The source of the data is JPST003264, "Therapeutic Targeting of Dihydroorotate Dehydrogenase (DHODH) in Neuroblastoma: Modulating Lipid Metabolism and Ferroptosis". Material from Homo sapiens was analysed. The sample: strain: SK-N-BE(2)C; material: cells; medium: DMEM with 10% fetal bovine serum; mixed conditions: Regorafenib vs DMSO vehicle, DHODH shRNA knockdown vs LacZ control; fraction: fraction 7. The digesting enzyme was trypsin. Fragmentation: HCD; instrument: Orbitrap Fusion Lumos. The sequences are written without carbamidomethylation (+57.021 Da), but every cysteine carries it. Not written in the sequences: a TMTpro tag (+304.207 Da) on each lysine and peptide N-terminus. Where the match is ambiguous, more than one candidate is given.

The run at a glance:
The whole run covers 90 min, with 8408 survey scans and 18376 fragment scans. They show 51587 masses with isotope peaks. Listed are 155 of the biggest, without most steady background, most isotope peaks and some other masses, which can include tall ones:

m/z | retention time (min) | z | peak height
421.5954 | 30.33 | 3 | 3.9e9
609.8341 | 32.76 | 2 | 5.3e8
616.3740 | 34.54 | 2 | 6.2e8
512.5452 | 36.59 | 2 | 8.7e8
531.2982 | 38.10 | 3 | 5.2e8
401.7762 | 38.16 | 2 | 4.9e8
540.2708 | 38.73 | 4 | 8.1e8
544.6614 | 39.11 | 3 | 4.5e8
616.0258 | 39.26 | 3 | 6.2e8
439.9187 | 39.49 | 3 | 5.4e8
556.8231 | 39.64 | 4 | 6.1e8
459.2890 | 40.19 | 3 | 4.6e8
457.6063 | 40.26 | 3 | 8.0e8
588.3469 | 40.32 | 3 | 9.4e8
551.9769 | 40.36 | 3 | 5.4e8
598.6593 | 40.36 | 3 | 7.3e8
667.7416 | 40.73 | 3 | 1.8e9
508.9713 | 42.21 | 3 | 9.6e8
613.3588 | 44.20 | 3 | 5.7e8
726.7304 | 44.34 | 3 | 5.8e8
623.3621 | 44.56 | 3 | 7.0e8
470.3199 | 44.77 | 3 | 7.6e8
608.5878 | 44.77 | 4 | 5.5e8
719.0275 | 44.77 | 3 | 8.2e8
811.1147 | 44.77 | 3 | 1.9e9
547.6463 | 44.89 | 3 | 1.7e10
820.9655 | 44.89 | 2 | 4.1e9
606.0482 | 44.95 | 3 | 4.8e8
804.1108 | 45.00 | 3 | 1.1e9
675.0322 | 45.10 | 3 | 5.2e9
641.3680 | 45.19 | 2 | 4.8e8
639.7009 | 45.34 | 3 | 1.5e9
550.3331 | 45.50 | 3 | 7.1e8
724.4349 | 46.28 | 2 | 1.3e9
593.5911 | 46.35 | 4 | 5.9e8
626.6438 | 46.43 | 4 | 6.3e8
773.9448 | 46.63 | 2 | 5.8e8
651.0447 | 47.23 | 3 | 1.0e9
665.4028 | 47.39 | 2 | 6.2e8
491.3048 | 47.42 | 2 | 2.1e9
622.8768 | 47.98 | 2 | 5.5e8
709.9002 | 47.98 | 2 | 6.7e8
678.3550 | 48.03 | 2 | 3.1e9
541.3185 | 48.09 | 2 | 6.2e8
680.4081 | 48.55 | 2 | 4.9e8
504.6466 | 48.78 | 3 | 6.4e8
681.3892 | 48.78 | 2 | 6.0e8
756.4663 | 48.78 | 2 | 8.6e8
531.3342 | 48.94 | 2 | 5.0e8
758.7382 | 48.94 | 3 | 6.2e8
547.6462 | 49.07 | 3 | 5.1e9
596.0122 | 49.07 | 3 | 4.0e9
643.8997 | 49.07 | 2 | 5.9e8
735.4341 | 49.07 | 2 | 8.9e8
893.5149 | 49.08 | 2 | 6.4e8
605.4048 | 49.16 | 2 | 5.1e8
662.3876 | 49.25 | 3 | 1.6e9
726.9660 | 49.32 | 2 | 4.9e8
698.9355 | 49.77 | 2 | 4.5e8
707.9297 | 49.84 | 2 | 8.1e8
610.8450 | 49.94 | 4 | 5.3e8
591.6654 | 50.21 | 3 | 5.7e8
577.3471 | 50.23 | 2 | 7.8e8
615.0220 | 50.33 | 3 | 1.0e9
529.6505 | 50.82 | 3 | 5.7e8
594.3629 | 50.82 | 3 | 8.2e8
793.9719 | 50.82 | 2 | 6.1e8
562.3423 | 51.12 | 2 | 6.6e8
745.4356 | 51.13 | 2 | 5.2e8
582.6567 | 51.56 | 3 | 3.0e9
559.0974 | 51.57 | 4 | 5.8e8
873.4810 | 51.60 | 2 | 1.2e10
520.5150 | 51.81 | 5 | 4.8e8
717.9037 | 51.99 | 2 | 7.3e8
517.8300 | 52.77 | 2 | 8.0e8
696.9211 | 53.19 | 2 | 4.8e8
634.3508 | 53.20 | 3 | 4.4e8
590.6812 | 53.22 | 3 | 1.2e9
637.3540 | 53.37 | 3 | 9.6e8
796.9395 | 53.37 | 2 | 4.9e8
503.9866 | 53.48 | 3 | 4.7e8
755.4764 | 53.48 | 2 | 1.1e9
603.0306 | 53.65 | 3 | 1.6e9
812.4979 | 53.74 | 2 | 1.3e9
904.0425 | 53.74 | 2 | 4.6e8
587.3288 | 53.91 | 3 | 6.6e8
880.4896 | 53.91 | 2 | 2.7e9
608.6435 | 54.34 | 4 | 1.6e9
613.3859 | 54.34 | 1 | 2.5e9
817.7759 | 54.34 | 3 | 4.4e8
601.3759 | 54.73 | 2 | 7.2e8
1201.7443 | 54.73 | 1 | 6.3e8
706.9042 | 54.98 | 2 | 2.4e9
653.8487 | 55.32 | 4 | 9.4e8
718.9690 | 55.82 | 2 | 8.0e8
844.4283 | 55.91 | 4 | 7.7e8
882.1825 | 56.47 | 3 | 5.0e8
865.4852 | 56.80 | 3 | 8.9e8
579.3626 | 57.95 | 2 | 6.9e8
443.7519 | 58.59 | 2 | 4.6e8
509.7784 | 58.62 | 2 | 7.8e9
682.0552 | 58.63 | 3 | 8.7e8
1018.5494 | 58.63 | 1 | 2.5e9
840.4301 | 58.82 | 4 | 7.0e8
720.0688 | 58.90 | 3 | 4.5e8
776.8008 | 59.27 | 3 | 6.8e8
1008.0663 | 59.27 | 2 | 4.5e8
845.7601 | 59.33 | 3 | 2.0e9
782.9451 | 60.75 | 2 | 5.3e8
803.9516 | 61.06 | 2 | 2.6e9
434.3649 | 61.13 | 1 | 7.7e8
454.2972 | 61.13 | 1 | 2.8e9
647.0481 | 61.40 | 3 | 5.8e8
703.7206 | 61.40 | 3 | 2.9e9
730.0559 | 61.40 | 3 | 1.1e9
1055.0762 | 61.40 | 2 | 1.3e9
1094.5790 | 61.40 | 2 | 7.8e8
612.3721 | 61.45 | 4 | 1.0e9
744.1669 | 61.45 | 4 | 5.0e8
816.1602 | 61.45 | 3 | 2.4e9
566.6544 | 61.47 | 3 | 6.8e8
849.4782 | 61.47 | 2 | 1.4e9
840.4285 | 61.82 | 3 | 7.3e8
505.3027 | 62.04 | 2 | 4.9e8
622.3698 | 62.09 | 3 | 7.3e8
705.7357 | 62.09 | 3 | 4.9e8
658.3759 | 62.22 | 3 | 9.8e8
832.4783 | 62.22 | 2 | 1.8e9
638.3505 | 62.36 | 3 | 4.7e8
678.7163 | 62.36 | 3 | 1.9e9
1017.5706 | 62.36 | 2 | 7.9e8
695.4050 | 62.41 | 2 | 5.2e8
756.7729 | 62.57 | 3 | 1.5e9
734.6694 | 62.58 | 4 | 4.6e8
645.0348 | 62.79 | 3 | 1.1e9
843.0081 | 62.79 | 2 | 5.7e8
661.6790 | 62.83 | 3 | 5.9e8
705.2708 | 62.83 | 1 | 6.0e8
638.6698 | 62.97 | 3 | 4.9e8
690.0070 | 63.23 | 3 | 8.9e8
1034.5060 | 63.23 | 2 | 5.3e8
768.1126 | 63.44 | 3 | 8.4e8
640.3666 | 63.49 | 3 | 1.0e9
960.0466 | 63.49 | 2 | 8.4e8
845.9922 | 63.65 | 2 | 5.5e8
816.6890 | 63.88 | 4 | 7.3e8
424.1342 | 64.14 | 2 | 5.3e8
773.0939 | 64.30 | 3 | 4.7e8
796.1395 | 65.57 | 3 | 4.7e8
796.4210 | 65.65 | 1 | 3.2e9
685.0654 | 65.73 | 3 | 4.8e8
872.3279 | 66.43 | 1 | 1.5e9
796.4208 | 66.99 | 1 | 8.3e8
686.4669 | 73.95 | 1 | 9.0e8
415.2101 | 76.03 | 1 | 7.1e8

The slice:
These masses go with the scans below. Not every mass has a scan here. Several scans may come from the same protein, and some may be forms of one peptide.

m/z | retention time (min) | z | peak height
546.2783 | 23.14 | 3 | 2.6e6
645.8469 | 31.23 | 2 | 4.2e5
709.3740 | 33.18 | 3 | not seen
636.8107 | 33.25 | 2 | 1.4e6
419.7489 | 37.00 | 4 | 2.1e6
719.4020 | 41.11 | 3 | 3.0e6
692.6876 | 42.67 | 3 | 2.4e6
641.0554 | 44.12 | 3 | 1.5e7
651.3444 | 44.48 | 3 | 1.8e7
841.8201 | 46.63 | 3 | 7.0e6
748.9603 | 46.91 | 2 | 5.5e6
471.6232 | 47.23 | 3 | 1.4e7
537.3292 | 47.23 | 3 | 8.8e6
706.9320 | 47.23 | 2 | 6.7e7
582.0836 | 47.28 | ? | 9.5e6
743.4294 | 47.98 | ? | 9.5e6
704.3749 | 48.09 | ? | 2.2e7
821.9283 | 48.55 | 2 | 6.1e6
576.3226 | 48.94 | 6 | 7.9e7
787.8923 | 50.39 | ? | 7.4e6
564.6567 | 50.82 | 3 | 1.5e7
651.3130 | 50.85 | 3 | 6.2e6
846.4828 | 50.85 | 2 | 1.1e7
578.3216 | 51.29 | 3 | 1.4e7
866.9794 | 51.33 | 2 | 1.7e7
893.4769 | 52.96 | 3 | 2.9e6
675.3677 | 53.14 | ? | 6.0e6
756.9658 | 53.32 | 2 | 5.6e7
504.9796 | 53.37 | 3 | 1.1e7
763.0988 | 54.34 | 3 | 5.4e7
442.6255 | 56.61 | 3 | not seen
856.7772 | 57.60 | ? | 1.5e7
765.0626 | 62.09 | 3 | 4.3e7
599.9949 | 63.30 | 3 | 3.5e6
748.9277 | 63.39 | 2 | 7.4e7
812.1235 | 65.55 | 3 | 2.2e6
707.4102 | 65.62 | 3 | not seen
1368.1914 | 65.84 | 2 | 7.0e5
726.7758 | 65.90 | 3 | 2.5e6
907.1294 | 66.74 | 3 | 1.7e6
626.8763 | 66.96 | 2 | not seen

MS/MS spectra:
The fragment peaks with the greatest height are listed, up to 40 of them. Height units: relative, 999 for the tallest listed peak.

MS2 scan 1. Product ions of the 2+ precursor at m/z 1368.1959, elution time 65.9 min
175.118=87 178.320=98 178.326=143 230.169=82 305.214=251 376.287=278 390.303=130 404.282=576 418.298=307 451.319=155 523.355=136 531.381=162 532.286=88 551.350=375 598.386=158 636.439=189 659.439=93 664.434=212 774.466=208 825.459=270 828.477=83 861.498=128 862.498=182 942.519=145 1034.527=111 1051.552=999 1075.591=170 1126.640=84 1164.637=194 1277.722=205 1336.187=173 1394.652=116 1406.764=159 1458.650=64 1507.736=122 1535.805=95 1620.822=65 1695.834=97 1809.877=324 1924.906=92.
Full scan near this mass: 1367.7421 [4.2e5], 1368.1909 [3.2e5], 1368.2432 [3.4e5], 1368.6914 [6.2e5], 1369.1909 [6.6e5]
Peptide candidates:
1) VFIM(ox)DNCEELIPEYLNFIR, 90%
Protein: Heat shock protein HSP 90-alpha (HSP90AA1, P07900)
Annotated peaks: 175.12: y1, 825.46: y6, 1051.55: y8, 1164.64: y9, 1277.72: y10, 1406.76: y11, 1535.81: y12, 1695.83: y13, 1809.88: y14, 1924.91: y15, 404.28: b1, 551.35: b2, 664.43: b3, 1458.65: b9, 532.29: y4-NH3, 1034.53: y8-NH3, 862.50: b5-CH4SO, 1394.65: b9-CH4SO, 1507.74: b10-CH4SO, 1620.82: b11-CH4SO, 376.29: a1, 523.36: a2, 636.44: a3, 1336.19: prec-CH4SO^2+, 305.21: intact tag

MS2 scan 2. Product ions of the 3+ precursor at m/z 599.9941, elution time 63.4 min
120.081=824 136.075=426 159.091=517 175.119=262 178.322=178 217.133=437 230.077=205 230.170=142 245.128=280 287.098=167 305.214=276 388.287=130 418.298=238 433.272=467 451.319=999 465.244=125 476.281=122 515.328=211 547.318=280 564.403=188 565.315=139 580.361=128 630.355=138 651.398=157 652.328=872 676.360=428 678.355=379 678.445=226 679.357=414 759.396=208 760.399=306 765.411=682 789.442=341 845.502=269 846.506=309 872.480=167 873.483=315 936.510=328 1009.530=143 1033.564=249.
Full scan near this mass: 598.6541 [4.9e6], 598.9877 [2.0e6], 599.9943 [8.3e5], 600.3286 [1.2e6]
Peptide candidates:
1) TMDLPFLEASTLR, 99%
Protein: 1-phosphatidylinositol 4,5-bisphosphate phosphodiesterase gamma-1 (PLCG1, P19174)
Annotated peaks: 175.12: y1, 476.28: y4, 547.32: y5, 676.36: y6, 789.44: y7, 936.51: y8, 1033.56: y9, 652.33: b3, 765.41: b4, 1009.53: b6, 565.32: y10-NH3^2+, 120.08: Imm-F, 305.21: intact tag

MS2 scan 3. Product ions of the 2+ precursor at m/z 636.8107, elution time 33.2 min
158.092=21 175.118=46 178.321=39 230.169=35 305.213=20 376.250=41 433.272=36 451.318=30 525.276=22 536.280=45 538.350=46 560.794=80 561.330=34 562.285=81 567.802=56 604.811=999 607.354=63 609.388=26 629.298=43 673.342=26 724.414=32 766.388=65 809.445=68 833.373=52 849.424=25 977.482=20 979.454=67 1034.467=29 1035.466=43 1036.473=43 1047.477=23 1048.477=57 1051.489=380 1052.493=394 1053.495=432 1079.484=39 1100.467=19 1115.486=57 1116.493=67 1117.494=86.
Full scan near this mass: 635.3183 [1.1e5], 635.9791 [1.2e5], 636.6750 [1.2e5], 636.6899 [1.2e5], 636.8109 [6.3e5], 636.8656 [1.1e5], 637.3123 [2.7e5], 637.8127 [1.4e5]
Peptide candidates:
1) ACVMM(ox)QGR, 85%
2) something unlisted, 15%
Protein: Purine nucleoside phosphorylase (PNP, P00491)
Annotated peaks: 175.12: y1, 376.25: b1, 536.28: b2, 766.39: b4, 158.09: y1-NH3, 673.34: y6-CH4SO, 833.37: y7-CH4SO, 849.42: b5-CH4SO, 977.48: b6-CH4SO, 607.35: a3, 604.81: prec-CH4SO^2+, 305.21: intact tag

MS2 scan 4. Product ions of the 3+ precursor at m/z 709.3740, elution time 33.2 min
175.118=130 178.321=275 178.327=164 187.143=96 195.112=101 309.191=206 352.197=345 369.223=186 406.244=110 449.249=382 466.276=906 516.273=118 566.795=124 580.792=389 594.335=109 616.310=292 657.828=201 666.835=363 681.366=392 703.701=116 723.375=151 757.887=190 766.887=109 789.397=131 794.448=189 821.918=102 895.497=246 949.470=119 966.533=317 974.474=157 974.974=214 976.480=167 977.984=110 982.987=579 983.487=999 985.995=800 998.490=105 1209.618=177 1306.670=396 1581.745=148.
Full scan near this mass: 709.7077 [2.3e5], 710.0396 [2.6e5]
Peptide candidates:
1) AR(me)GGCPGGEATLSQPPPR, 85%
2) something unlisted, 15%
Protein: Transcription factor BTF3 (BTF3, P20290)
Annotated peaks: 175.12: y1, 369.22: y3, 466.28: y4, 594.34: y5, 681.37: y6, 794.45: y7, 895.50: y8, 966.53: y9, 1209.62: y12, 1306.67: y13, 516.27: b8^2+, 580.79: b9^2+, 616.31: b10^2+, 666.84: b11^2+, 723.38: b12^2+, 766.89: b13^2+, 352.20: y3-NH3, 449.25: y4-NH3, 657.83: b11-H2O^2+, 757.89: b13-H2O^2+, 821.92: b14-H2O^2+, 703.70: prec-NH3^3+, 195.11: PP internal

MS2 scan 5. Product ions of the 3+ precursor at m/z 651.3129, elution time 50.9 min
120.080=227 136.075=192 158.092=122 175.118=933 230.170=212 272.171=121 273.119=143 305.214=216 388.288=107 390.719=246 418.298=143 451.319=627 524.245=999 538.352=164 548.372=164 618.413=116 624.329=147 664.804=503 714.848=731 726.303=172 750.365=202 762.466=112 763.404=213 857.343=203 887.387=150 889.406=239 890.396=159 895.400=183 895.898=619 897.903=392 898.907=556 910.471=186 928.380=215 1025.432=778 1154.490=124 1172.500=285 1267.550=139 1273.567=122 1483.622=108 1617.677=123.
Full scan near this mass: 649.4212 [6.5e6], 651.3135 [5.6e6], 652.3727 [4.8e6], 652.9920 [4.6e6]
Peptide candidates:
1) FGDRFPAMSDAYDR, 99%
Protein: Purine nucleoside phosphorylase (PNP, P00491)
Annotated peaks: 175.12: y1, 524.25: y4, 726.30: y6, 857.34: y7, 928.38: y8, 1025.43: y9, 1172.50: y10, 664.80: y11^2+, 624.33: b3, 390.72: b4^2+, 714.85: b10^2+, 750.37: b11^2+, 889.41: b13^2+, 158.09: y1-NH3, 273.12: y2-NH3, 1154.49: y10-H2O, 1483.62: y13-NH3, 763.40: b4-NH3, 910.47: b5-NH3, 120.08: Imm-F, 136.08: Imm-Y, 305.21: intact tag

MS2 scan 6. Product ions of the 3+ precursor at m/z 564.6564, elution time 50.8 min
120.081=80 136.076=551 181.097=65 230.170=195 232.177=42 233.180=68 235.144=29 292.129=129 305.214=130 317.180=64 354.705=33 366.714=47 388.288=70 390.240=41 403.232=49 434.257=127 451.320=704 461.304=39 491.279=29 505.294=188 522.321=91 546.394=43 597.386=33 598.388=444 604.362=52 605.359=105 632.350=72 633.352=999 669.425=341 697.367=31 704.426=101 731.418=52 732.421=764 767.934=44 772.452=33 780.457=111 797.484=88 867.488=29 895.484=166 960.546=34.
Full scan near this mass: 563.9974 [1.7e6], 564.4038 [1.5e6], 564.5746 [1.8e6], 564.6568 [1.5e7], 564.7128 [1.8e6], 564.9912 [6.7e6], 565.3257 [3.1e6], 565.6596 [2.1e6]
Peptide candidates:
1) EAQVYQAFK, 99%
Protein: Succinate--CoA ligase [GDP-forming] subunit beta, mitochondrial (SUCLG2, Q96I99)
Annotated peaks: 451.32: y1, 598.39: y2, 669.43: y3, 797.48: y4, 960.55: y5, 434.26: b1, 505.29: b2, 633.35: b3, 732.42: b4, 895.48: b5, 780.46: y4-NH3, 605.36: a3, 704.43: a4, 867.49: a5, 292.13: YQ internal, 120.08: Imm-F, 136.08: Imm-Y, 305.21: intact tag

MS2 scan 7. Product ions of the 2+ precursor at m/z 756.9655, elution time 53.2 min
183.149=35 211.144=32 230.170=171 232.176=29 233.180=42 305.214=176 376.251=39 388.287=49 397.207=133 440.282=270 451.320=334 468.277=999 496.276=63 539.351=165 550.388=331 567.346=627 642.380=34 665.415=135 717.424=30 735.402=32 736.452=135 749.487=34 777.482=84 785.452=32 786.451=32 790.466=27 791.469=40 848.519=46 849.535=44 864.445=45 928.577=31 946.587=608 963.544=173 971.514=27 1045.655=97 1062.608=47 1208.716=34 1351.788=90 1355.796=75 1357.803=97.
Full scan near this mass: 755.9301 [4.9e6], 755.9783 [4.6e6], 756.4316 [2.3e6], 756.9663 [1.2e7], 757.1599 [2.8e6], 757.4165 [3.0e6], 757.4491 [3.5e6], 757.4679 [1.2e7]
Peptide candidates:
1) YVPLADVK, 99%
Protein: Lamina-associated polypeptide 2, isoforms beta/gamma (TMPO, P42167)
Annotated peaks: 451.32: y1, 550.39: y2, 665.42: y3, 736.45: y4, 849.54: y5, 946.59: y6, 1045.66: y7, 468.28: b1, 567.35: b2, 777.48: b4, 848.52: b5, 963.54: b6, 1062.61: b7, 928.58: y6-H2O, 440.28: a1, 539.35: a2, 749.49: a4, 183.15: PL-CO internal, 211.14: PL internal, 397.21: PLAD internal, 496.28: PLADV internal, 305.21: intact tag

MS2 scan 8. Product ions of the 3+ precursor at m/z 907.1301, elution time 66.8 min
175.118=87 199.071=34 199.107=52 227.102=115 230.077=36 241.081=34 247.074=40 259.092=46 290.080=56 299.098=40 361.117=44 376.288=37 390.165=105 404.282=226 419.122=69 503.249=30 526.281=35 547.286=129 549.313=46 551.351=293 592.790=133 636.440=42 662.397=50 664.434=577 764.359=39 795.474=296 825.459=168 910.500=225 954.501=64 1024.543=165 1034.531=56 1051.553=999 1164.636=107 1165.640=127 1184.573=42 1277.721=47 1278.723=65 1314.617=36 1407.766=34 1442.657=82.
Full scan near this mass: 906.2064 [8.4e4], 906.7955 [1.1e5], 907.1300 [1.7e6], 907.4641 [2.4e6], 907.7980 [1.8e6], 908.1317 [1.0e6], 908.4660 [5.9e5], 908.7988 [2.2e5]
Compared with scan 1, the neutral mass is about 16.01 Da lighter. The peaks in common include scan 1's b1, b2, b3, y1, y6, y8, y9 and y10. Moved by the same mass: scan 1's b9 to 1442.66.
Peptide candidates:
1) VFIMDNCEELIPEYLNFIR, 99%
Protein: Heat shock protein HSP 90-alpha (HSP90AA1, P07900)
Annotated peaks: 175.12: y1, 549.31: y4, 662.40: y5, 825.46: y6, 954.50: y7, 1051.55: y8, 526.28: y8^2+, 1164.64: y9, 1277.72: y10, 404.28: b1, 551.35: b2, 664.43: b3, 795.47: b4, 910.50: b5, 1024.54: b6, 1184.57: b7, 1442.66: b9, 1034.53: y8-NH3, 376.29: a1, 636.44: a3, 199.11: PE-CO internal, 227.10: PE internal, 230.08: DN internal, 241.08: EE-H2O internal, 247.07: MD internal, 259.09: EE internal, 290.08: CE internal, 361.12: MDN internal, 390.17: PEY internal, 419.12: CEE internal, 503.25: IPEY internal, 764.36: PEYLNF internal, 1165.64: y9 M+1, 1278.72: y10 M+1

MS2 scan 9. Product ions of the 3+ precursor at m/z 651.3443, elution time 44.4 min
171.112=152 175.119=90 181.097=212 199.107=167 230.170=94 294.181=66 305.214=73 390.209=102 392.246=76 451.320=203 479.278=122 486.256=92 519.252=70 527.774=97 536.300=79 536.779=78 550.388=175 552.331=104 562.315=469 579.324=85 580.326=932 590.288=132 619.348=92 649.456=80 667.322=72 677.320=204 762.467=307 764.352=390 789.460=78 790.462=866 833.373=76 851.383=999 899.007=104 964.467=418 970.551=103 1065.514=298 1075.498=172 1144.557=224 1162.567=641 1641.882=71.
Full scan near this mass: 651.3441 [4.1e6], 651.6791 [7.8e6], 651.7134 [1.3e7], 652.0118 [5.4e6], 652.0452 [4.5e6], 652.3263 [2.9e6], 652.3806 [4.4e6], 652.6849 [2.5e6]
Peptide candidates:
1) SSTPLPTISSSAENTR, 99%
Protein: Lamina-associated polypeptide 2, isoform alpha (TMPO, P42166)
Annotated peaks: 175.12: y1, 390.21: y3, 519.25: y4, 590.29: y5, 677.32: y6, 764.35: y7, 851.38: y8, 964.47: y9, 1065.51: y10, 1162.57: y11, 392.25: b1, 479.28: b2, 580.33: b3, 790.46: b5, 833.37: y8-H2O, 1144.56: y11-H2O, 562.32: b3-H2O, 970.55: b7-H2O, 552.33: a3, 762.47: a5, 171.11: TP-CO internal, 181.10: TP-H2O internal, 199.11: TP internal, 486.26: PTISS internal, 305.21: intact tag

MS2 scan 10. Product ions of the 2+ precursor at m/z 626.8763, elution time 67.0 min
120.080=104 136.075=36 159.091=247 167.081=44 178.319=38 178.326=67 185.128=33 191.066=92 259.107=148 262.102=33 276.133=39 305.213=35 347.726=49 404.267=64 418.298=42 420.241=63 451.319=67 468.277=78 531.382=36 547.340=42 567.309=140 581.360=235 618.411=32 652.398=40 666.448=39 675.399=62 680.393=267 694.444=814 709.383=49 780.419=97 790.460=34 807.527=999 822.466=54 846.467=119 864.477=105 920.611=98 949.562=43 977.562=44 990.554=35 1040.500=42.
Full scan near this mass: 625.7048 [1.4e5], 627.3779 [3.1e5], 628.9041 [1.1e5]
Peptide candidates:
1) YLLLLAAGD, 99%
Protein: Proteasome adapter and scaffold protein ECM29 (ECPAS, Q5VYK3)
Annotated peaks: 191.07: y2, 262.10: y3, 468.28: b1, 581.36: b2, 694.44: b3, 807.53: b4, 920.61: b5, 666.45: a3, 185.13: LA internal, 136.08: Imm-Y, 305.21: intact tag

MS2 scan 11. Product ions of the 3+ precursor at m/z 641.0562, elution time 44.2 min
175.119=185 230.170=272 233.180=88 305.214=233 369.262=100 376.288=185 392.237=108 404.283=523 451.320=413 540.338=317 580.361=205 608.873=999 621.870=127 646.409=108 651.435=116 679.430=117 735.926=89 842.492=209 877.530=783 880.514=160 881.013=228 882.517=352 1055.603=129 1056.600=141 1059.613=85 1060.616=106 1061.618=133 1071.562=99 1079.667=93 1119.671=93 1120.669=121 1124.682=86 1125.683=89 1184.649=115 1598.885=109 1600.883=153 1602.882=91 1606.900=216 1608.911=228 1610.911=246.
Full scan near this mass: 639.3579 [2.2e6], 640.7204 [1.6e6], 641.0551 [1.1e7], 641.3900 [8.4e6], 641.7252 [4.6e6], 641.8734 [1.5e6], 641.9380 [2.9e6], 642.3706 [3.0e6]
Peptide candidates:
1) KINDYVEK, 99%
Protein: Alpha-1-antiproteinase (SERPINA1, P34955, Bos taurus), a common contaminant
Annotated peaks: 451.32: y1, 580.36: y2, 679.43: y3, 842.49: y4, 1071.56: y6, 1184.65: y7, 369.26: b1^2+, 1079.67: b4, 540.34: b4^2+, 621.87: b5^2+, 735.93: b7^2+, 305.21: intact tag

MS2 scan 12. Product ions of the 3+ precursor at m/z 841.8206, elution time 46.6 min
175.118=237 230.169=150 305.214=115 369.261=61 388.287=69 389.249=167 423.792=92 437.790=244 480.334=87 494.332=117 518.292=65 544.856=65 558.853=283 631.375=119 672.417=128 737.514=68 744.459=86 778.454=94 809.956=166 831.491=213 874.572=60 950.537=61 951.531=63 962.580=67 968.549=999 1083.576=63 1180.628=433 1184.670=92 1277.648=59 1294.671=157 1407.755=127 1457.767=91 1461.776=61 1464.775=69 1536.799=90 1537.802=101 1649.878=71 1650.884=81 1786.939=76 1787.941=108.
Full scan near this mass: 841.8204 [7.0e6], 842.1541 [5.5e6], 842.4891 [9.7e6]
Peptide candidates:
1) KHLEINPDHSIIETLR, 99%
Protein: Heat shock protein HSP 90-alpha (HSP90AA1, P07900)
Annotated peaks: 175.12: y1, 389.25: y3, 518.29: y4, 631.38: y5, 744.46: y6, 831.49: y7, 968.55: y8, 1083.58: y9, 1180.63: y10, 1294.67: y11, 1407.76: y12, 1536.80: y13, 1649.88: y14, 1786.94: y15, 737.51: b1, 369.26: b1^2+, 874.57: b2, 437.79: b2^2+, 494.33: b3^2+, 558.85: b4^2+, 672.42: b6^2+, 778.45: b8^2+, 950.54: y8-H2O, 951.53: y8-NH3, 1277.65: y11-NH3, 305.21: intact tag, 1537.80: y13 M+1, 1650.88: y14 M+1, 1787.94: y15 M+1

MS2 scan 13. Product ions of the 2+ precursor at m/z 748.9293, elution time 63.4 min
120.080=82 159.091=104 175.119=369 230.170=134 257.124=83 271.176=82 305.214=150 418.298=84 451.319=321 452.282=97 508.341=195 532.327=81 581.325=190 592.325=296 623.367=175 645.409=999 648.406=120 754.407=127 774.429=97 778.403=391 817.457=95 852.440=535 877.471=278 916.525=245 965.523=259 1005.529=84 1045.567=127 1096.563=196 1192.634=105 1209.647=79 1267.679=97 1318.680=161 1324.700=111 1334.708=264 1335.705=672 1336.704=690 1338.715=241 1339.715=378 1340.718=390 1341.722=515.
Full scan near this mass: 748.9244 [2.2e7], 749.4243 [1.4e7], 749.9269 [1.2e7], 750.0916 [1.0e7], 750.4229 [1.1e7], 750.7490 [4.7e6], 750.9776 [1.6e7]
Peptide candidates:
1) FEVGDIMLIR, 90%
Protein: Purine nucleoside phosphorylase (PNP, P00491)
Annotated peaks: 175.12: y1, 532.33: y4, 645.41: y5, 817.46: y7, 916.53: y8, 1045.57: y9, 452.28: b1, 581.33: b2, 852.44: b5, 965.52: b6, 1096.56: b7, 1209.65: b8, 271.18: y2-NH3, 120.08: Imm-F, 305.21: intact tag

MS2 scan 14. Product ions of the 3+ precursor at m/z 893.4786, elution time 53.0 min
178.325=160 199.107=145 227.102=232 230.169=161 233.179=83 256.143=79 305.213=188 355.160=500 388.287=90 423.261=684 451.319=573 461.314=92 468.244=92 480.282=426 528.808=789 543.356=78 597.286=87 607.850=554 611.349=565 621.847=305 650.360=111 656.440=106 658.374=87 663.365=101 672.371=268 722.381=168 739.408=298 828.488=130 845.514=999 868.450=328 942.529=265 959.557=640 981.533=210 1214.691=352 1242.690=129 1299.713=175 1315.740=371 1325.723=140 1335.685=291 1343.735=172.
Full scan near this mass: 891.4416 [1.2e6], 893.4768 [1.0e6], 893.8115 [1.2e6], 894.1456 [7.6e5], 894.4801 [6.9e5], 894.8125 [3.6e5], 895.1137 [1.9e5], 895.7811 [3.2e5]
Peptide candidates:
1) RVIGDNPWTPEQLEQCK, 99%
Protein: Proteasome adapter and scaffold protein ECM29 (ECPAS, Q5VYK3)
Annotated peaks: 451.32: y1, 611.35: y2, 739.41: y3, 868.45: y4, 981.53: y5, 1335.69: y8, 461.31: b1, 845.51: b5, 423.26: b5^2+, 959.56: b6, 480.28: b6^2+, 528.81: b7^2+, 1242.69: b8, 621.85: b8^2+, 1343.74: b9, 672.37: b9^2+, 722.38: y3-NH3, 543.36: b2-NH3, 656.44: b3-NH3, 828.49: b5-NH3, 942.53: b6-NH3, 1325.72: b9-H2O, 663.37: b9-H2O^2+, 1214.69: a8, 1315.74: a9, 199.11: TP internal, 227.10: PE internal, 355.16: PEQ internal, 468.24: PEQL internal, 597.29: PEQLE internal, 305.21: intact tag

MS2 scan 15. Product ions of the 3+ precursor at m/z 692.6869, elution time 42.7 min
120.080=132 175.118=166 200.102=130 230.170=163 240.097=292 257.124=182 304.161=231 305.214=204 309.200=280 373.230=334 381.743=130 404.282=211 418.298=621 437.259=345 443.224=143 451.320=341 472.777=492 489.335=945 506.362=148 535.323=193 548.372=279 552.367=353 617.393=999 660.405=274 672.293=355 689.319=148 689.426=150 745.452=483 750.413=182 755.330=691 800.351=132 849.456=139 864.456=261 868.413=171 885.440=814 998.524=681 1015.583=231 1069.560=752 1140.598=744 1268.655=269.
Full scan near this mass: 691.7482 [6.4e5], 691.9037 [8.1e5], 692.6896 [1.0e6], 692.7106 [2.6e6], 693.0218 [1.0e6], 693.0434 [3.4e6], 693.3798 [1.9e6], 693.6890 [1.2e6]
Peptide candidates:
1) VMSQNFTN(deam)CHTK, 80%
2) something unlisted, 20%
Protein: Ras GTPase-activating protein-binding protein 1 (G3BP1, Q13283), if the peptide is right
Annotated peaks: 451.32: y1, 552.37: y2, 689.43: y3, 849.46: y4, 404.28: b1, 535.32: b2, 750.41: b4, 864.46: b5, 120.08: Imm-F, 305.21: intact tag

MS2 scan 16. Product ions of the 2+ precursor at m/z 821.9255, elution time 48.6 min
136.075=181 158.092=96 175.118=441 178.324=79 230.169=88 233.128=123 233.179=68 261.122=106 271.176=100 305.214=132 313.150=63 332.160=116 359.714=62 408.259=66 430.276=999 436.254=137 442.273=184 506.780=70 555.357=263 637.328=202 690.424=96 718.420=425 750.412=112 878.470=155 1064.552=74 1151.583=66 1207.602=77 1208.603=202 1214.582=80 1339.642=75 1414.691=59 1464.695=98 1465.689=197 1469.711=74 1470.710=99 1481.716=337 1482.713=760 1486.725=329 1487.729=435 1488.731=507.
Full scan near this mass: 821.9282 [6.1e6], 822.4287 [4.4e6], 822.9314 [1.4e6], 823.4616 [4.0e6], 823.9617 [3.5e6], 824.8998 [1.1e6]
Peptide candidates:
1) MGSGIQYGDAALR, 99%
Protein: Ras-related protein Rab-4A (RAB4A, P20338)
Annotated peaks: 175.12: y1, 430.28: y4, 1207.60: y12, 436.25: b1, 637.33: b4, 750.41: b5, 878.47: b6, 158.09: y1-NH3, 271.18: y2-NH3, 408.26: a1, 136.08: Imm-Y, 305.21: intact tag

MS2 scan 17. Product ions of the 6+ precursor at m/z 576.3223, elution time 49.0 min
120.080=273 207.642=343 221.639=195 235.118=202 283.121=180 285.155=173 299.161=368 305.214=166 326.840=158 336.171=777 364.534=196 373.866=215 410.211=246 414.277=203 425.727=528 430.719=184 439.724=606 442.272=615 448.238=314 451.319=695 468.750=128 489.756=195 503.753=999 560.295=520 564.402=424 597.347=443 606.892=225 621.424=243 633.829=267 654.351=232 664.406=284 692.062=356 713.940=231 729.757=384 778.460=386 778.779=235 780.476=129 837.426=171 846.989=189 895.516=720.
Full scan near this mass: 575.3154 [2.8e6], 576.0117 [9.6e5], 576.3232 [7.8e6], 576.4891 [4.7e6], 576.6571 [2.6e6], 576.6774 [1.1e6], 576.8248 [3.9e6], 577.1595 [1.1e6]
Peptide candidates:
1) HPDSHQLFIGNLPHEVDKSELK, 99%
Protein: Ras GTPase-activating protein-binding protein 1 (G3BP1, Q13283)
Annotated peaks: 451.32: y1, 564.40: y2, 780.48: y4, 606.89: y5^2+, 664.41: y6^2+, 713.94: y7^2+, 778.46: y8^2+, 846.99: y9^2+, 895.52: y10^2+, 597.35: y10^3+, 692.06: y13^3+, 729.76: y14^3+, 778.78: y15^3+, 442.27: b1, 221.64: b1^2+, 654.35: b3, 439.72: b5^2+, 503.75: b6^2+, 336.17: b6^3+, 560.30: b7^2+, 373.87: b7^3+, 633.83: b8^2+, 430.72: b5-H2O^2+, 414.28: a1, 235.12: PH internal, 285.16: IGN internal, 120.08: Imm-F, 305.21: intact tag

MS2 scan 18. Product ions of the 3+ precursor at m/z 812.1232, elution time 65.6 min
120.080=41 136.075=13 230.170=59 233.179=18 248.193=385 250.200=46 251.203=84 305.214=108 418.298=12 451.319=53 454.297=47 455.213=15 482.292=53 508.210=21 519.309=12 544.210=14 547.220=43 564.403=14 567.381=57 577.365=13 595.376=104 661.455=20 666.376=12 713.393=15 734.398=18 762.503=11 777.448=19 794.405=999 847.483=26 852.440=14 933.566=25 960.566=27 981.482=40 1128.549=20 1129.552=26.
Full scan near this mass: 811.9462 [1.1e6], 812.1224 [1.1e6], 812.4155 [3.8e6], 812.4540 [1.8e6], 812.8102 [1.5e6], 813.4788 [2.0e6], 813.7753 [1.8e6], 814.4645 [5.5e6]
Peptide candidates:
1) DVFADEFIFLPGNTLK, 90%
Protein: Dihydroxyacetone phosphate acyltransferase (GNPAT, O15228)
Annotated peaks: 451.32: y1, 564.40: y2, 933.57: y6, 519.31: b2, 666.38: b3, 852.44: b5, 981.48: b6, 1128.55: b7, 120.08: Imm-F, 305.21: intact tag, 1129.55: b7 M+1

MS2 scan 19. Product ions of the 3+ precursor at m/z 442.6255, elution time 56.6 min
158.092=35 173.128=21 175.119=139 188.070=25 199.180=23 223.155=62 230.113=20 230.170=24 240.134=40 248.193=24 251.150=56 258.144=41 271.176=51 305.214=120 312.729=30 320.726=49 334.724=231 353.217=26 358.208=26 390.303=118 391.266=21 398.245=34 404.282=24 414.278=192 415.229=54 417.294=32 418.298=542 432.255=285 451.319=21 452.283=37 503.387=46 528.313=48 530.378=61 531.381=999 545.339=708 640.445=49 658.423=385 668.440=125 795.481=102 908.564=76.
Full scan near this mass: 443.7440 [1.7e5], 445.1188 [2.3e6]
Peptide candidates:
1) ILHILGSIR, 99%
Protein: Actin-related protein 10 (ACTR10, Q9NZ32)
Annotated peaks: 175.12: y1, 432.26: y4, 545.34: y5, 658.42: y6, 795.48: y7, 398.25: y7^2+, 908.56: y8, 418.30: b1, 531.38: b2, 668.44: b3, 334.72: b3^2+, 391.27: b4^2+, 158.09: y1-NH3, 271.18: y2-NH3, 358.21: y3-NH3, 415.23: y4-NH3, 528.31: y5-NH3, 390.30: a1, 503.39: a2, 640.45: a3, 223.16: LH-CO internal, 240.13: LGS-H2O internal, 251.15: LH internal, 258.14: LGS internal, 305.21: intact tag

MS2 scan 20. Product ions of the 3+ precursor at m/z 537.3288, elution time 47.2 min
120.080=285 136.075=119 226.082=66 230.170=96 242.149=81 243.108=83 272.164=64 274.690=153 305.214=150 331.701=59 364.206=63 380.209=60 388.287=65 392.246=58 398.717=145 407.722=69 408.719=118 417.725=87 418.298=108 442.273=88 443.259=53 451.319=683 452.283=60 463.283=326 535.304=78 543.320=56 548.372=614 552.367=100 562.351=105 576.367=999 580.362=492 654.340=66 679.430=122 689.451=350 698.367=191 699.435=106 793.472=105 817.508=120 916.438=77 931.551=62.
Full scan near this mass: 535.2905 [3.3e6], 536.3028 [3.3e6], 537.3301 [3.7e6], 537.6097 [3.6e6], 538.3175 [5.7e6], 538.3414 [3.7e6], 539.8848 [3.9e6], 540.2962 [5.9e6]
Peptide candidates:
1) SAIIQNVEK, 99%
Protein: 1-phosphatidylinositol 4,5-bisphosphate phosphodiesterase gamma-1 (PLCG1, P19174)
Annotated peaks: 451.32: y1, 580.36: y2, 679.43: y3, 793.47: y4, 392.25: b1, 463.28: b2, 576.37: b3, 689.45: b4, 817.51: b5, 931.55: b6, 562.35: y2-H2O, 548.37: a3, 242.15: IQ internal, 243.11: QN internal, 305.21: intact tag

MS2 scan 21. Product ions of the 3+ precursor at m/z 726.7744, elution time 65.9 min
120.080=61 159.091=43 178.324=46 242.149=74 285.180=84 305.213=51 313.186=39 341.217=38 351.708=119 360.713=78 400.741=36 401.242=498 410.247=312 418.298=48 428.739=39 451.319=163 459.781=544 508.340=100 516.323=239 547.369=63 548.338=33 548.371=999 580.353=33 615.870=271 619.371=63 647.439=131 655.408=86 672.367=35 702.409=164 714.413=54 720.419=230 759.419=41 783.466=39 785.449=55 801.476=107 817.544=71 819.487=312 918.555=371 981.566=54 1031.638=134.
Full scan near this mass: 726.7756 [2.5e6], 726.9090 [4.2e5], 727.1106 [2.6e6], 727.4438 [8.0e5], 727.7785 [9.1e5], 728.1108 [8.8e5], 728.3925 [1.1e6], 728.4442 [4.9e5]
Peptide candidates:
1) ATAATVVLQAMGLVPK, 99%
Protein: Isoform A of Protein SON (SON, P18583-2)
Annotated peaks: 451.32: y1, 548.37: y2, 647.44: y3, 817.54: y5, 548.34: b3, 619.37: b4, 720.42: b5, 819.49: b6, 918.56: b7, 1031.64: b8, 702.41: b5-H2O, 801.48: b6-H2O, 242.15: LQ internal, 313.19: LQA internal, 341.22: VLQ internal, 305.21: intact tag

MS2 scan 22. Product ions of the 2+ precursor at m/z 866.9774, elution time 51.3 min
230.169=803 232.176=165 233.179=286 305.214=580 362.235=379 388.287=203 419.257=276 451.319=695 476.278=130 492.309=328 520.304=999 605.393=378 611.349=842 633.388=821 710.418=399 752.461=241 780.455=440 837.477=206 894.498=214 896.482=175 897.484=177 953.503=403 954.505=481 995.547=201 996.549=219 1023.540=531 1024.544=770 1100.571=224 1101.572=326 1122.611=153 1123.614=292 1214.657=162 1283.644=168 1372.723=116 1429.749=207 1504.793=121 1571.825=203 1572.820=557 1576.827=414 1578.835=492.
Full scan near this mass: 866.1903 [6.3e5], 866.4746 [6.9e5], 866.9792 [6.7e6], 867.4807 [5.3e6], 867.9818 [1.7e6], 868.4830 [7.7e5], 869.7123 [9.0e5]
Peptide candidates:
1) GGTLFGGEVCK, 99%
Protein: Lamina-associated polypeptide 2, isoform alpha (TMPO, P42166)
Annotated peaks: 451.32: y1, 611.35: y2, 710.42: y3, 896.48: y5, 953.50: y6, 1100.57: y7, 362.24: b1, 419.26: b2, 520.30: b3, 633.39: b4, 780.46: b5, 837.48: b6, 894.50: b7, 1023.54: b8, 1122.61: b9, 492.31: a3, 605.39: a4, 752.46: a5, 995.55: a8, 305.21: intact tag, 897.48: y5 M+1, 954.51: y6 M+1, 996.55: a8 M+1

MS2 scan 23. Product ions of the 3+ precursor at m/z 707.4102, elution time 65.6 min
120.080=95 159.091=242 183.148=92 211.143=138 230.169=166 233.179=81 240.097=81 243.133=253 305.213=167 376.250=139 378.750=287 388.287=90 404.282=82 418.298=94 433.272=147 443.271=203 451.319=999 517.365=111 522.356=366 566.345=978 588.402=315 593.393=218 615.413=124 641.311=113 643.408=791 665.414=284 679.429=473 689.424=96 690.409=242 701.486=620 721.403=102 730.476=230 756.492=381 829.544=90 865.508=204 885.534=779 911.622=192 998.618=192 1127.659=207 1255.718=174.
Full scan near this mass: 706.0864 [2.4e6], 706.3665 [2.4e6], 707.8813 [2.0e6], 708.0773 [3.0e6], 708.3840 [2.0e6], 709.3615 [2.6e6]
Peptide candidates:
1) AGPILELEQWIDK, 99%
Protein: Corrinoid adenosyltransferase MMAB (MMAB, Q96EY8)
Annotated peaks: 451.32: y1, 566.35: y2, 679.43: y3, 865.51: y4, 376.25: b1, 433.27: b2, 643.41: b4, 756.49: b5, 885.53: b6, 998.62: b7, 1127.66: b8, 1255.72: b9, 615.41: a4, 183.15: PI-CO internal, 211.14: PI internal, 243.13: LE internal, 159.09: Imm-W, 305.21: intact tag

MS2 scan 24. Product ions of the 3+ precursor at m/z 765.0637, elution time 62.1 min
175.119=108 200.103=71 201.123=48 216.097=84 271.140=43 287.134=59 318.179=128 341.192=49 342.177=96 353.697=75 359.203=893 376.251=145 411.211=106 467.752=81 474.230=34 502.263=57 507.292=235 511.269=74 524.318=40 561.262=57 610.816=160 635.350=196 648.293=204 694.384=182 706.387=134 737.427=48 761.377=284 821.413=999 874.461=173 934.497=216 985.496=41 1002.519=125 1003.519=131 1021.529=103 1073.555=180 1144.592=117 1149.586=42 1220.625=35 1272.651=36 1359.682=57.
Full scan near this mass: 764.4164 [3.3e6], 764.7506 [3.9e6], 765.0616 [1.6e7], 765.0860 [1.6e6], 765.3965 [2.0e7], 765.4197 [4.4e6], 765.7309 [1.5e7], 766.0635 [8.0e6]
Peptide candidates:
1) AMQADISQAAQILSSDPSR, 99%
Protein: Lamina-associated polypeptide 2, isoform alpha (TMPO, P42166)
Annotated peaks: 175.12: y1, 359.20: y3, 474.23: y4, 561.26: y5, 648.29: y6, 761.38: y7, 874.46: y8, 1002.52: y9, 1073.56: y10, 1144.59: y11, 1272.65: y12, 1359.68: y13, 376.25: b1, 507.29: b2, 635.35: b3, 706.39: b4, 821.41: b5, 934.50: b6, 1021.53: b7, 1149.59: b8, 1220.63: b9, 341.19: y3-H2O, 342.18: y3-NH3, 985.50: y9-NH3, 1003.52: b7-H2O, 200.10: QA internal, 201.12: IS internal, 216.10: SQ internal, 271.14: QAA internal, 287.13: SQA internal

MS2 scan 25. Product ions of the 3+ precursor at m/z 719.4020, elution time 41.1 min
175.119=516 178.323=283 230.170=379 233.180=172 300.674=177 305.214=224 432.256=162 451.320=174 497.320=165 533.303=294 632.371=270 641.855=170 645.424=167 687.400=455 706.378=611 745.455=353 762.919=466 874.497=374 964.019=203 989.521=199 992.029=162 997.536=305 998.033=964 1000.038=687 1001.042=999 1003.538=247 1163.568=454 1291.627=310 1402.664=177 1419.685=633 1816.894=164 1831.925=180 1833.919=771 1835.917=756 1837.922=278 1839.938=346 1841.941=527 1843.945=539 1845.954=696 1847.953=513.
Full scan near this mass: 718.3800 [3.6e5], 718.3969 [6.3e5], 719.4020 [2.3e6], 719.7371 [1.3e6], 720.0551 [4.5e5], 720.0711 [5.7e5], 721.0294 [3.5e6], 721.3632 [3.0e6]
Peptide candidates:
1) KQQCEELVTGTVR, 99%
Protein: Sorting nexin-4 (SNX4, O95219)
Annotated peaks: 175.12: y1, 432.26: y4, 533.30: y5, 632.37: y6, 745.46: y7, 874.50: y8, 1003.54: y9, 1163.57: y10, 1291.63: y11, 1419.69: y12, 497.32: b3^2+, 641.86: b5^2+, 706.38: b6^2+, 762.92: b7^2+, 1402.66: y12-NH3, 305.21: intact tag

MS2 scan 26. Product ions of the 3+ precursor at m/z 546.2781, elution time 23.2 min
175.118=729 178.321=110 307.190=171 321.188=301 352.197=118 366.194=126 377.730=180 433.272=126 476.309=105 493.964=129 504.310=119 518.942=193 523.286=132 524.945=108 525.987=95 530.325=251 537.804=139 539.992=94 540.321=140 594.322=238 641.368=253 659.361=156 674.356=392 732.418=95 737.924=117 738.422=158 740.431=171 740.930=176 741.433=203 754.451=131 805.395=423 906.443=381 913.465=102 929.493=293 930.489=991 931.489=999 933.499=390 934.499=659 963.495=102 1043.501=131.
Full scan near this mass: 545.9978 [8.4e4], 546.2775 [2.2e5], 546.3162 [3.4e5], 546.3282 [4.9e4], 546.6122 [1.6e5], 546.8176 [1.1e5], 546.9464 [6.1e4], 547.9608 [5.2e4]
Peptide candidates:
1) M(ox)AAHTMGNATVGR, 99%
Protein: Lamina-associated polypeptide 2, isoform alpha (TMPO, P42166)
Annotated peaks: 175.12: y1, 674.36: y7, 805.40: y8, 906.44: y9, 1043.50: y10, 523.29: b2, 594.32: b3, 366.19: b4^2+, 530.33: b3-CH4SO, 524.95: prec-CH4SO^3+

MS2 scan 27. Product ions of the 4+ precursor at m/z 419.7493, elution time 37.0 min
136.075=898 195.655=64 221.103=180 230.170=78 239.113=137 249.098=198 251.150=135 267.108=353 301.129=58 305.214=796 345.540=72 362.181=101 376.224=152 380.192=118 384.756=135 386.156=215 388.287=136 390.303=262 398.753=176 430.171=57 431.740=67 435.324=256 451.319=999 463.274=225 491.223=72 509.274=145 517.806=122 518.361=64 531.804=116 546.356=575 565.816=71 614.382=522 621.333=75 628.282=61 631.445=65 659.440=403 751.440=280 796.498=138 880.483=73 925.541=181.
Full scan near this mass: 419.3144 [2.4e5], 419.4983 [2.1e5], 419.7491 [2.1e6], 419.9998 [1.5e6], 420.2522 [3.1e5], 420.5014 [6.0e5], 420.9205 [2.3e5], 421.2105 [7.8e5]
Peptide candidates:
1) LQLHEHYK, 99%
Protein: Protein FAN (NSMAF, Q92636)
Annotated peaks: 451.32: y1, 614.38: y2, 751.44: y3, 376.22: y3^2+, 251.15: y3^3+, 880.48: y4, 509.27: y5^2+, 565.82: y6^2+, 546.36: b2, 659.44: b3, 796.50: b4, 398.75: b4^2+, 925.54: b5, 463.27: b5^2+, 531.80: b6^2+, 431.74: y4-H2O^2+, 621.33: y7-NH3^2+, 390.30: a1, 518.36: a2, 631.45: a3, 239.11: HE-CO internal, 249.10: HE-H2O internal, 267.11: HE internal, 301.13: HY internal, 362.18: LHE-H2O internal, 380.19: LHE internal, 430.17: EHY internal, 136.08: Imm-Y, 305.21: intact tag

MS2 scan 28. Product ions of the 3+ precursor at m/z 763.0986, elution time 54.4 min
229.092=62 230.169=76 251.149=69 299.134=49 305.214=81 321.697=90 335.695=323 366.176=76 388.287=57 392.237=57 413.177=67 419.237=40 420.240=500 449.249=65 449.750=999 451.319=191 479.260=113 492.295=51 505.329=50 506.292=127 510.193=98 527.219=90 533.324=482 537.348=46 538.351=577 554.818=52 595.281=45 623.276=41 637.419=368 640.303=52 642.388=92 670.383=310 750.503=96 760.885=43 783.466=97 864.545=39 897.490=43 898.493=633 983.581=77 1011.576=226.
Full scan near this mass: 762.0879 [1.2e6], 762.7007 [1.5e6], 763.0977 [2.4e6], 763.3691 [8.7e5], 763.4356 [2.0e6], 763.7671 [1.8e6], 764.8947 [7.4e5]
Peptide candidates:
1) DIHLDLPSNNNLVSK, 99%
Protein: Isoform A of Protein SON (SON, P18583-2) (or a close relative)
Annotated peaks: 451.32: y1, 538.35: y2, 637.42: y3, 750.50: y4, 864.55: y5, 420.24: b1, 533.32: b2, 670.38: b3, 335.70: b3^2+, 783.47: b4, 392.24: b4^2+, 898.49: b5, 449.75: b5^2+, 1011.58: b6, 506.29: b6^2+, 554.82: b7^2+, 760.89: b11-NH3^2+, 505.33: a2, 642.39: a3, 983.58: a6, 229.09: NN internal, 251.15: IH internal, 299.13: PSN internal, 366.18: HLD internal, 413.18: PSNN internal, 479.26: IHLD internal, 527.22: PSNNN internal, 640.30: PSNNNL internal, 305.21: intact tag

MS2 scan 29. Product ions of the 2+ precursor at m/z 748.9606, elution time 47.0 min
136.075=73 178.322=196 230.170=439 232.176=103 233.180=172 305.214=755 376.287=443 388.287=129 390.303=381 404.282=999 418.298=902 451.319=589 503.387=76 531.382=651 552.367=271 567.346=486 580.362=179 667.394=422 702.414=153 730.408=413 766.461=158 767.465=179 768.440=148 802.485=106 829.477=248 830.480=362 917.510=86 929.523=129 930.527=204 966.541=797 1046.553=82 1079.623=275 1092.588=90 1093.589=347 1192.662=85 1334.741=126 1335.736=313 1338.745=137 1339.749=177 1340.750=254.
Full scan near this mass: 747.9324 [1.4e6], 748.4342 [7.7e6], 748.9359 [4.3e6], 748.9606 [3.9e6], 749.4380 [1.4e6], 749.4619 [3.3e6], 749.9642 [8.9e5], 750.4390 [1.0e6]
Peptide candidates:
1) ILPTSETK, 99%
Protein: Isoform A of Protein SON (SON, P18583-2) (or a close relative)
Annotated peaks: 451.32: y1, 552.37: y2, 768.44: y4, 966.54: y6, 1079.62: y7, 418.30: b1, 531.38: b2, 390.30: a1, 503.39: a2, 305.21: intact tag
Another precursor seems to contribute: VYYVSEK (2+, m/z 748.43): 567.35: b2, 580.36: y2, 667.39: y3, 730.41: b3, 766.46: y4, 829.48: b4, 929.52: y5, 1092.59: y6

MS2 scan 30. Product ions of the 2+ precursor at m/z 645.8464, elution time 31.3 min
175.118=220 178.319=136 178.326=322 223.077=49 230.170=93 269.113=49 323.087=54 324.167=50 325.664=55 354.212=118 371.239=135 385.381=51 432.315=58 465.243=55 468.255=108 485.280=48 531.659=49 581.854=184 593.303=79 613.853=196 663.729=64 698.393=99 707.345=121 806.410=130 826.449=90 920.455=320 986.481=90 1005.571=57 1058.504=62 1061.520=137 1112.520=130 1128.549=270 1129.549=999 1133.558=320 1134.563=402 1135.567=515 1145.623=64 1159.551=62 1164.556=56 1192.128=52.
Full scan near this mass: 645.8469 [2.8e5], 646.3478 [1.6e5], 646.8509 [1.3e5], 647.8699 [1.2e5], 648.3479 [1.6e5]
Peptide candidates:
1) CQGGVNPVR, 99%
Protein: Sortilin (SORT1, Q99523)
Annotated peaks: 175.12: y1, 371.24: y3, 485.28: y4, 698.39: y7, 826.45: y8, 465.24: b1, 593.30: b2, 707.35: b4, 806.41: b5, 920.46: b6, 354.21: y3-NH3, 468.26: y4-NH3

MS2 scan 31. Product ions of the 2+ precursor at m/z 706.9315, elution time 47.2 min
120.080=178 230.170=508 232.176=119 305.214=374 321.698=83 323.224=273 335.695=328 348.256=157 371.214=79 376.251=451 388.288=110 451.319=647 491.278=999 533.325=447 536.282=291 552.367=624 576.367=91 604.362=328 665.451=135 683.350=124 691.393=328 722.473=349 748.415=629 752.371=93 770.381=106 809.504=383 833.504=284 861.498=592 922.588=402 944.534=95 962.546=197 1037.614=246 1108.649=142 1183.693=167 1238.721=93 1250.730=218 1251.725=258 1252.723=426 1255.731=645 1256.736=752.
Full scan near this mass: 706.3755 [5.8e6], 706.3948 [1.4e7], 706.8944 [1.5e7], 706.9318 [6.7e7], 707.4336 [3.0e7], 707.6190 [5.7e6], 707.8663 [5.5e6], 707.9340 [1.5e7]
Peptide candidates:
1) ADLSGITK, 99%
Protein: Alpha-1-antiproteinase (SERPINA1, P34955, Bos taurus), a common contaminant
Annotated peaks: 451.32: y1, 552.37: y2, 665.45: y3, 722.47: y4, 809.50: y5, 922.59: y6, 1037.61: y7, 376.25: b1, 491.28: b2, 604.36: b3, 691.39: b4, 748.42: b5, 861.50: b6, 962.55: b7, 944.53: b7-H2O, 348.26: a1, 576.37: a3, 833.50: a6, 305.21: intact tag

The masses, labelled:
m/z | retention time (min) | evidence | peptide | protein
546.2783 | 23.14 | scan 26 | M(ox)AAHTMGNATVGR | TMPO
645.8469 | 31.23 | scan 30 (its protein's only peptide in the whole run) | CQGGVNPVR | SORT1 (rests on one peptide)
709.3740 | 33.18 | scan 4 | AR(me)GGCPGGEATLSQPPPR | BTF3
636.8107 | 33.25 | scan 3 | ACVMM(ox)QGR | PNP
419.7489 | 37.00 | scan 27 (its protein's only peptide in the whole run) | LQLHEHYK | NSMAF (rests on one peptide)
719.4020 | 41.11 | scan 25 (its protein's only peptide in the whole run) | KQQCEELVTGTVR | SNX4 (rests on one peptide)
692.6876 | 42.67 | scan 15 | VMSQNFTN(deam)CHTK (uncertain) | G3BP1, if the peptide is right
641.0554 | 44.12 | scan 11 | KINDYVEK | SERPINA1 of Bos taurus, a contaminant
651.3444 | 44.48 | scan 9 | SSTPLPTISSSAENTR | TMPO
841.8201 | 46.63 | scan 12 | KHLEINPDHSIIETLR | HSP90AA1
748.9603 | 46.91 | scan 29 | ILPTSETK | SON (or a close relative)
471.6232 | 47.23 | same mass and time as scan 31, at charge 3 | ADLSGITK | SERPINA1 of Bos taurus, a contaminant
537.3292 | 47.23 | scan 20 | SAIIQNVEK | PLCG1
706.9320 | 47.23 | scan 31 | ADLSGITK | SERPINA1 of Bos taurus, a contaminant
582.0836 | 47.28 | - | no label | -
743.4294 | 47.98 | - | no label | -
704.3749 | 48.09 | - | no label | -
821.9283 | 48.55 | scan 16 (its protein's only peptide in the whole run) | MGSGIQYGDAALR | RAB4A (rests on one peptide)
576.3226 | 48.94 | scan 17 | HPDSHQLFIGNLPHEVDKSELK | G3BP1
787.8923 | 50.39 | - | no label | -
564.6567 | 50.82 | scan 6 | EAQVYQAFK | SUCLG2
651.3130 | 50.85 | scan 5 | FGDRFPAMSDAYDR | PNP
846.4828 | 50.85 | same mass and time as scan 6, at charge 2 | EAQVYQAFK | SUCLG2
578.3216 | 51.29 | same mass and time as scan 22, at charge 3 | GGTLFGGEVCK | TMPO
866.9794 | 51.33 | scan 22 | GGTLFGGEVCK | TMPO
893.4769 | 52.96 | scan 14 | RVIGDNPWTPEQLEQCK | ECPAS
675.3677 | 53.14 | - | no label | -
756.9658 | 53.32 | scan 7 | YVPLADVK | TMPO
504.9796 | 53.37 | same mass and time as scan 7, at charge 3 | YVPLADVK | TMPO
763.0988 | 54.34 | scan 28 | DIHLDLPSNNNLVSK | SON (or a close relative)
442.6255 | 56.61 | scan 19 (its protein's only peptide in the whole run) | ILHILGSIR | ACTR10 (rests on one peptide)
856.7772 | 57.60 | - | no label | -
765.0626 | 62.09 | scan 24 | AMQADISQAAQILSSDPSR | TMPO
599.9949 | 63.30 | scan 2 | TMDLPFLEASTLR | PLCG1
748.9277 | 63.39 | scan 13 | FEVGDIMLIR | PNP
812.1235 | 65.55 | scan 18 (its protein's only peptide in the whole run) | DVFADEFIFLPGNTLK | GNPAT (rests on one peptide)
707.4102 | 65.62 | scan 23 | AGPILELEQWIDK | MMAB
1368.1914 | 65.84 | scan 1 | VFIM(ox)DNCEELIPEYLNFIR | HSP90AA1
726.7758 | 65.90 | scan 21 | ATAATVVLQAMGLVPK | SON
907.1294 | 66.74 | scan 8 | VFIMDNCEELIPEYLNFIR | HSP90AA1
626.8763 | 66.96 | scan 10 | YLLLLAAGD | ECPAS

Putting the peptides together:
- Scans 1, 8 and 12: 2 peptides of Heat shock protein HSP 90-alpha (HSP90AA1, P07900). These scans cover residues 368-386 and 632-647 of its 732 residues.
- Scans 2 and 20: 2 peptides of 1-phosphatidylinositol 4,5-bisphosphate phosphodiesterase gamma-1 (PLCG1, P19174). These scans cover residues 227-239 and 815-823 of its 1290 residues.
- Scans 3, 5 and 13: 3 peptides of Purine nucleoside phosphorylase (PNP, P00491). These scans cover residues 77-84, 124-133 and 155-168 of its 289 residues.
- Scans 9, 22, 24 and 26: 4 peptides of Lamina-associated polypeptide 2, isoform alpha (TMPO, P42166). These scans cover residues 158-173, 592-610, 638-650 and 675-685 of its 694 residues.
- Scans 10 and 14: 2 peptides of Proteasome adapter and scaffold protein ECM29 (ECPAS, Q5VYK3). These scans cover residues 228-244 and 517-525 of its 1845 residues.
- Scans 11 and 31: 2 peptides of Alpha-1-antiproteinase (SERPINA1, P34955, Bos taurus), a common contaminant. These scans cover residues 178-185 and 338-345 of its 416 residues.
- Scans 21, 28 and 29: 3 peptides of Isoform A of Protein SON (SON, P18583-2). These scans cover residues 1247-1254, 1344-1358 and 2110-2125 of its 2140 residues. 2 of the peptides could also come from a close relative.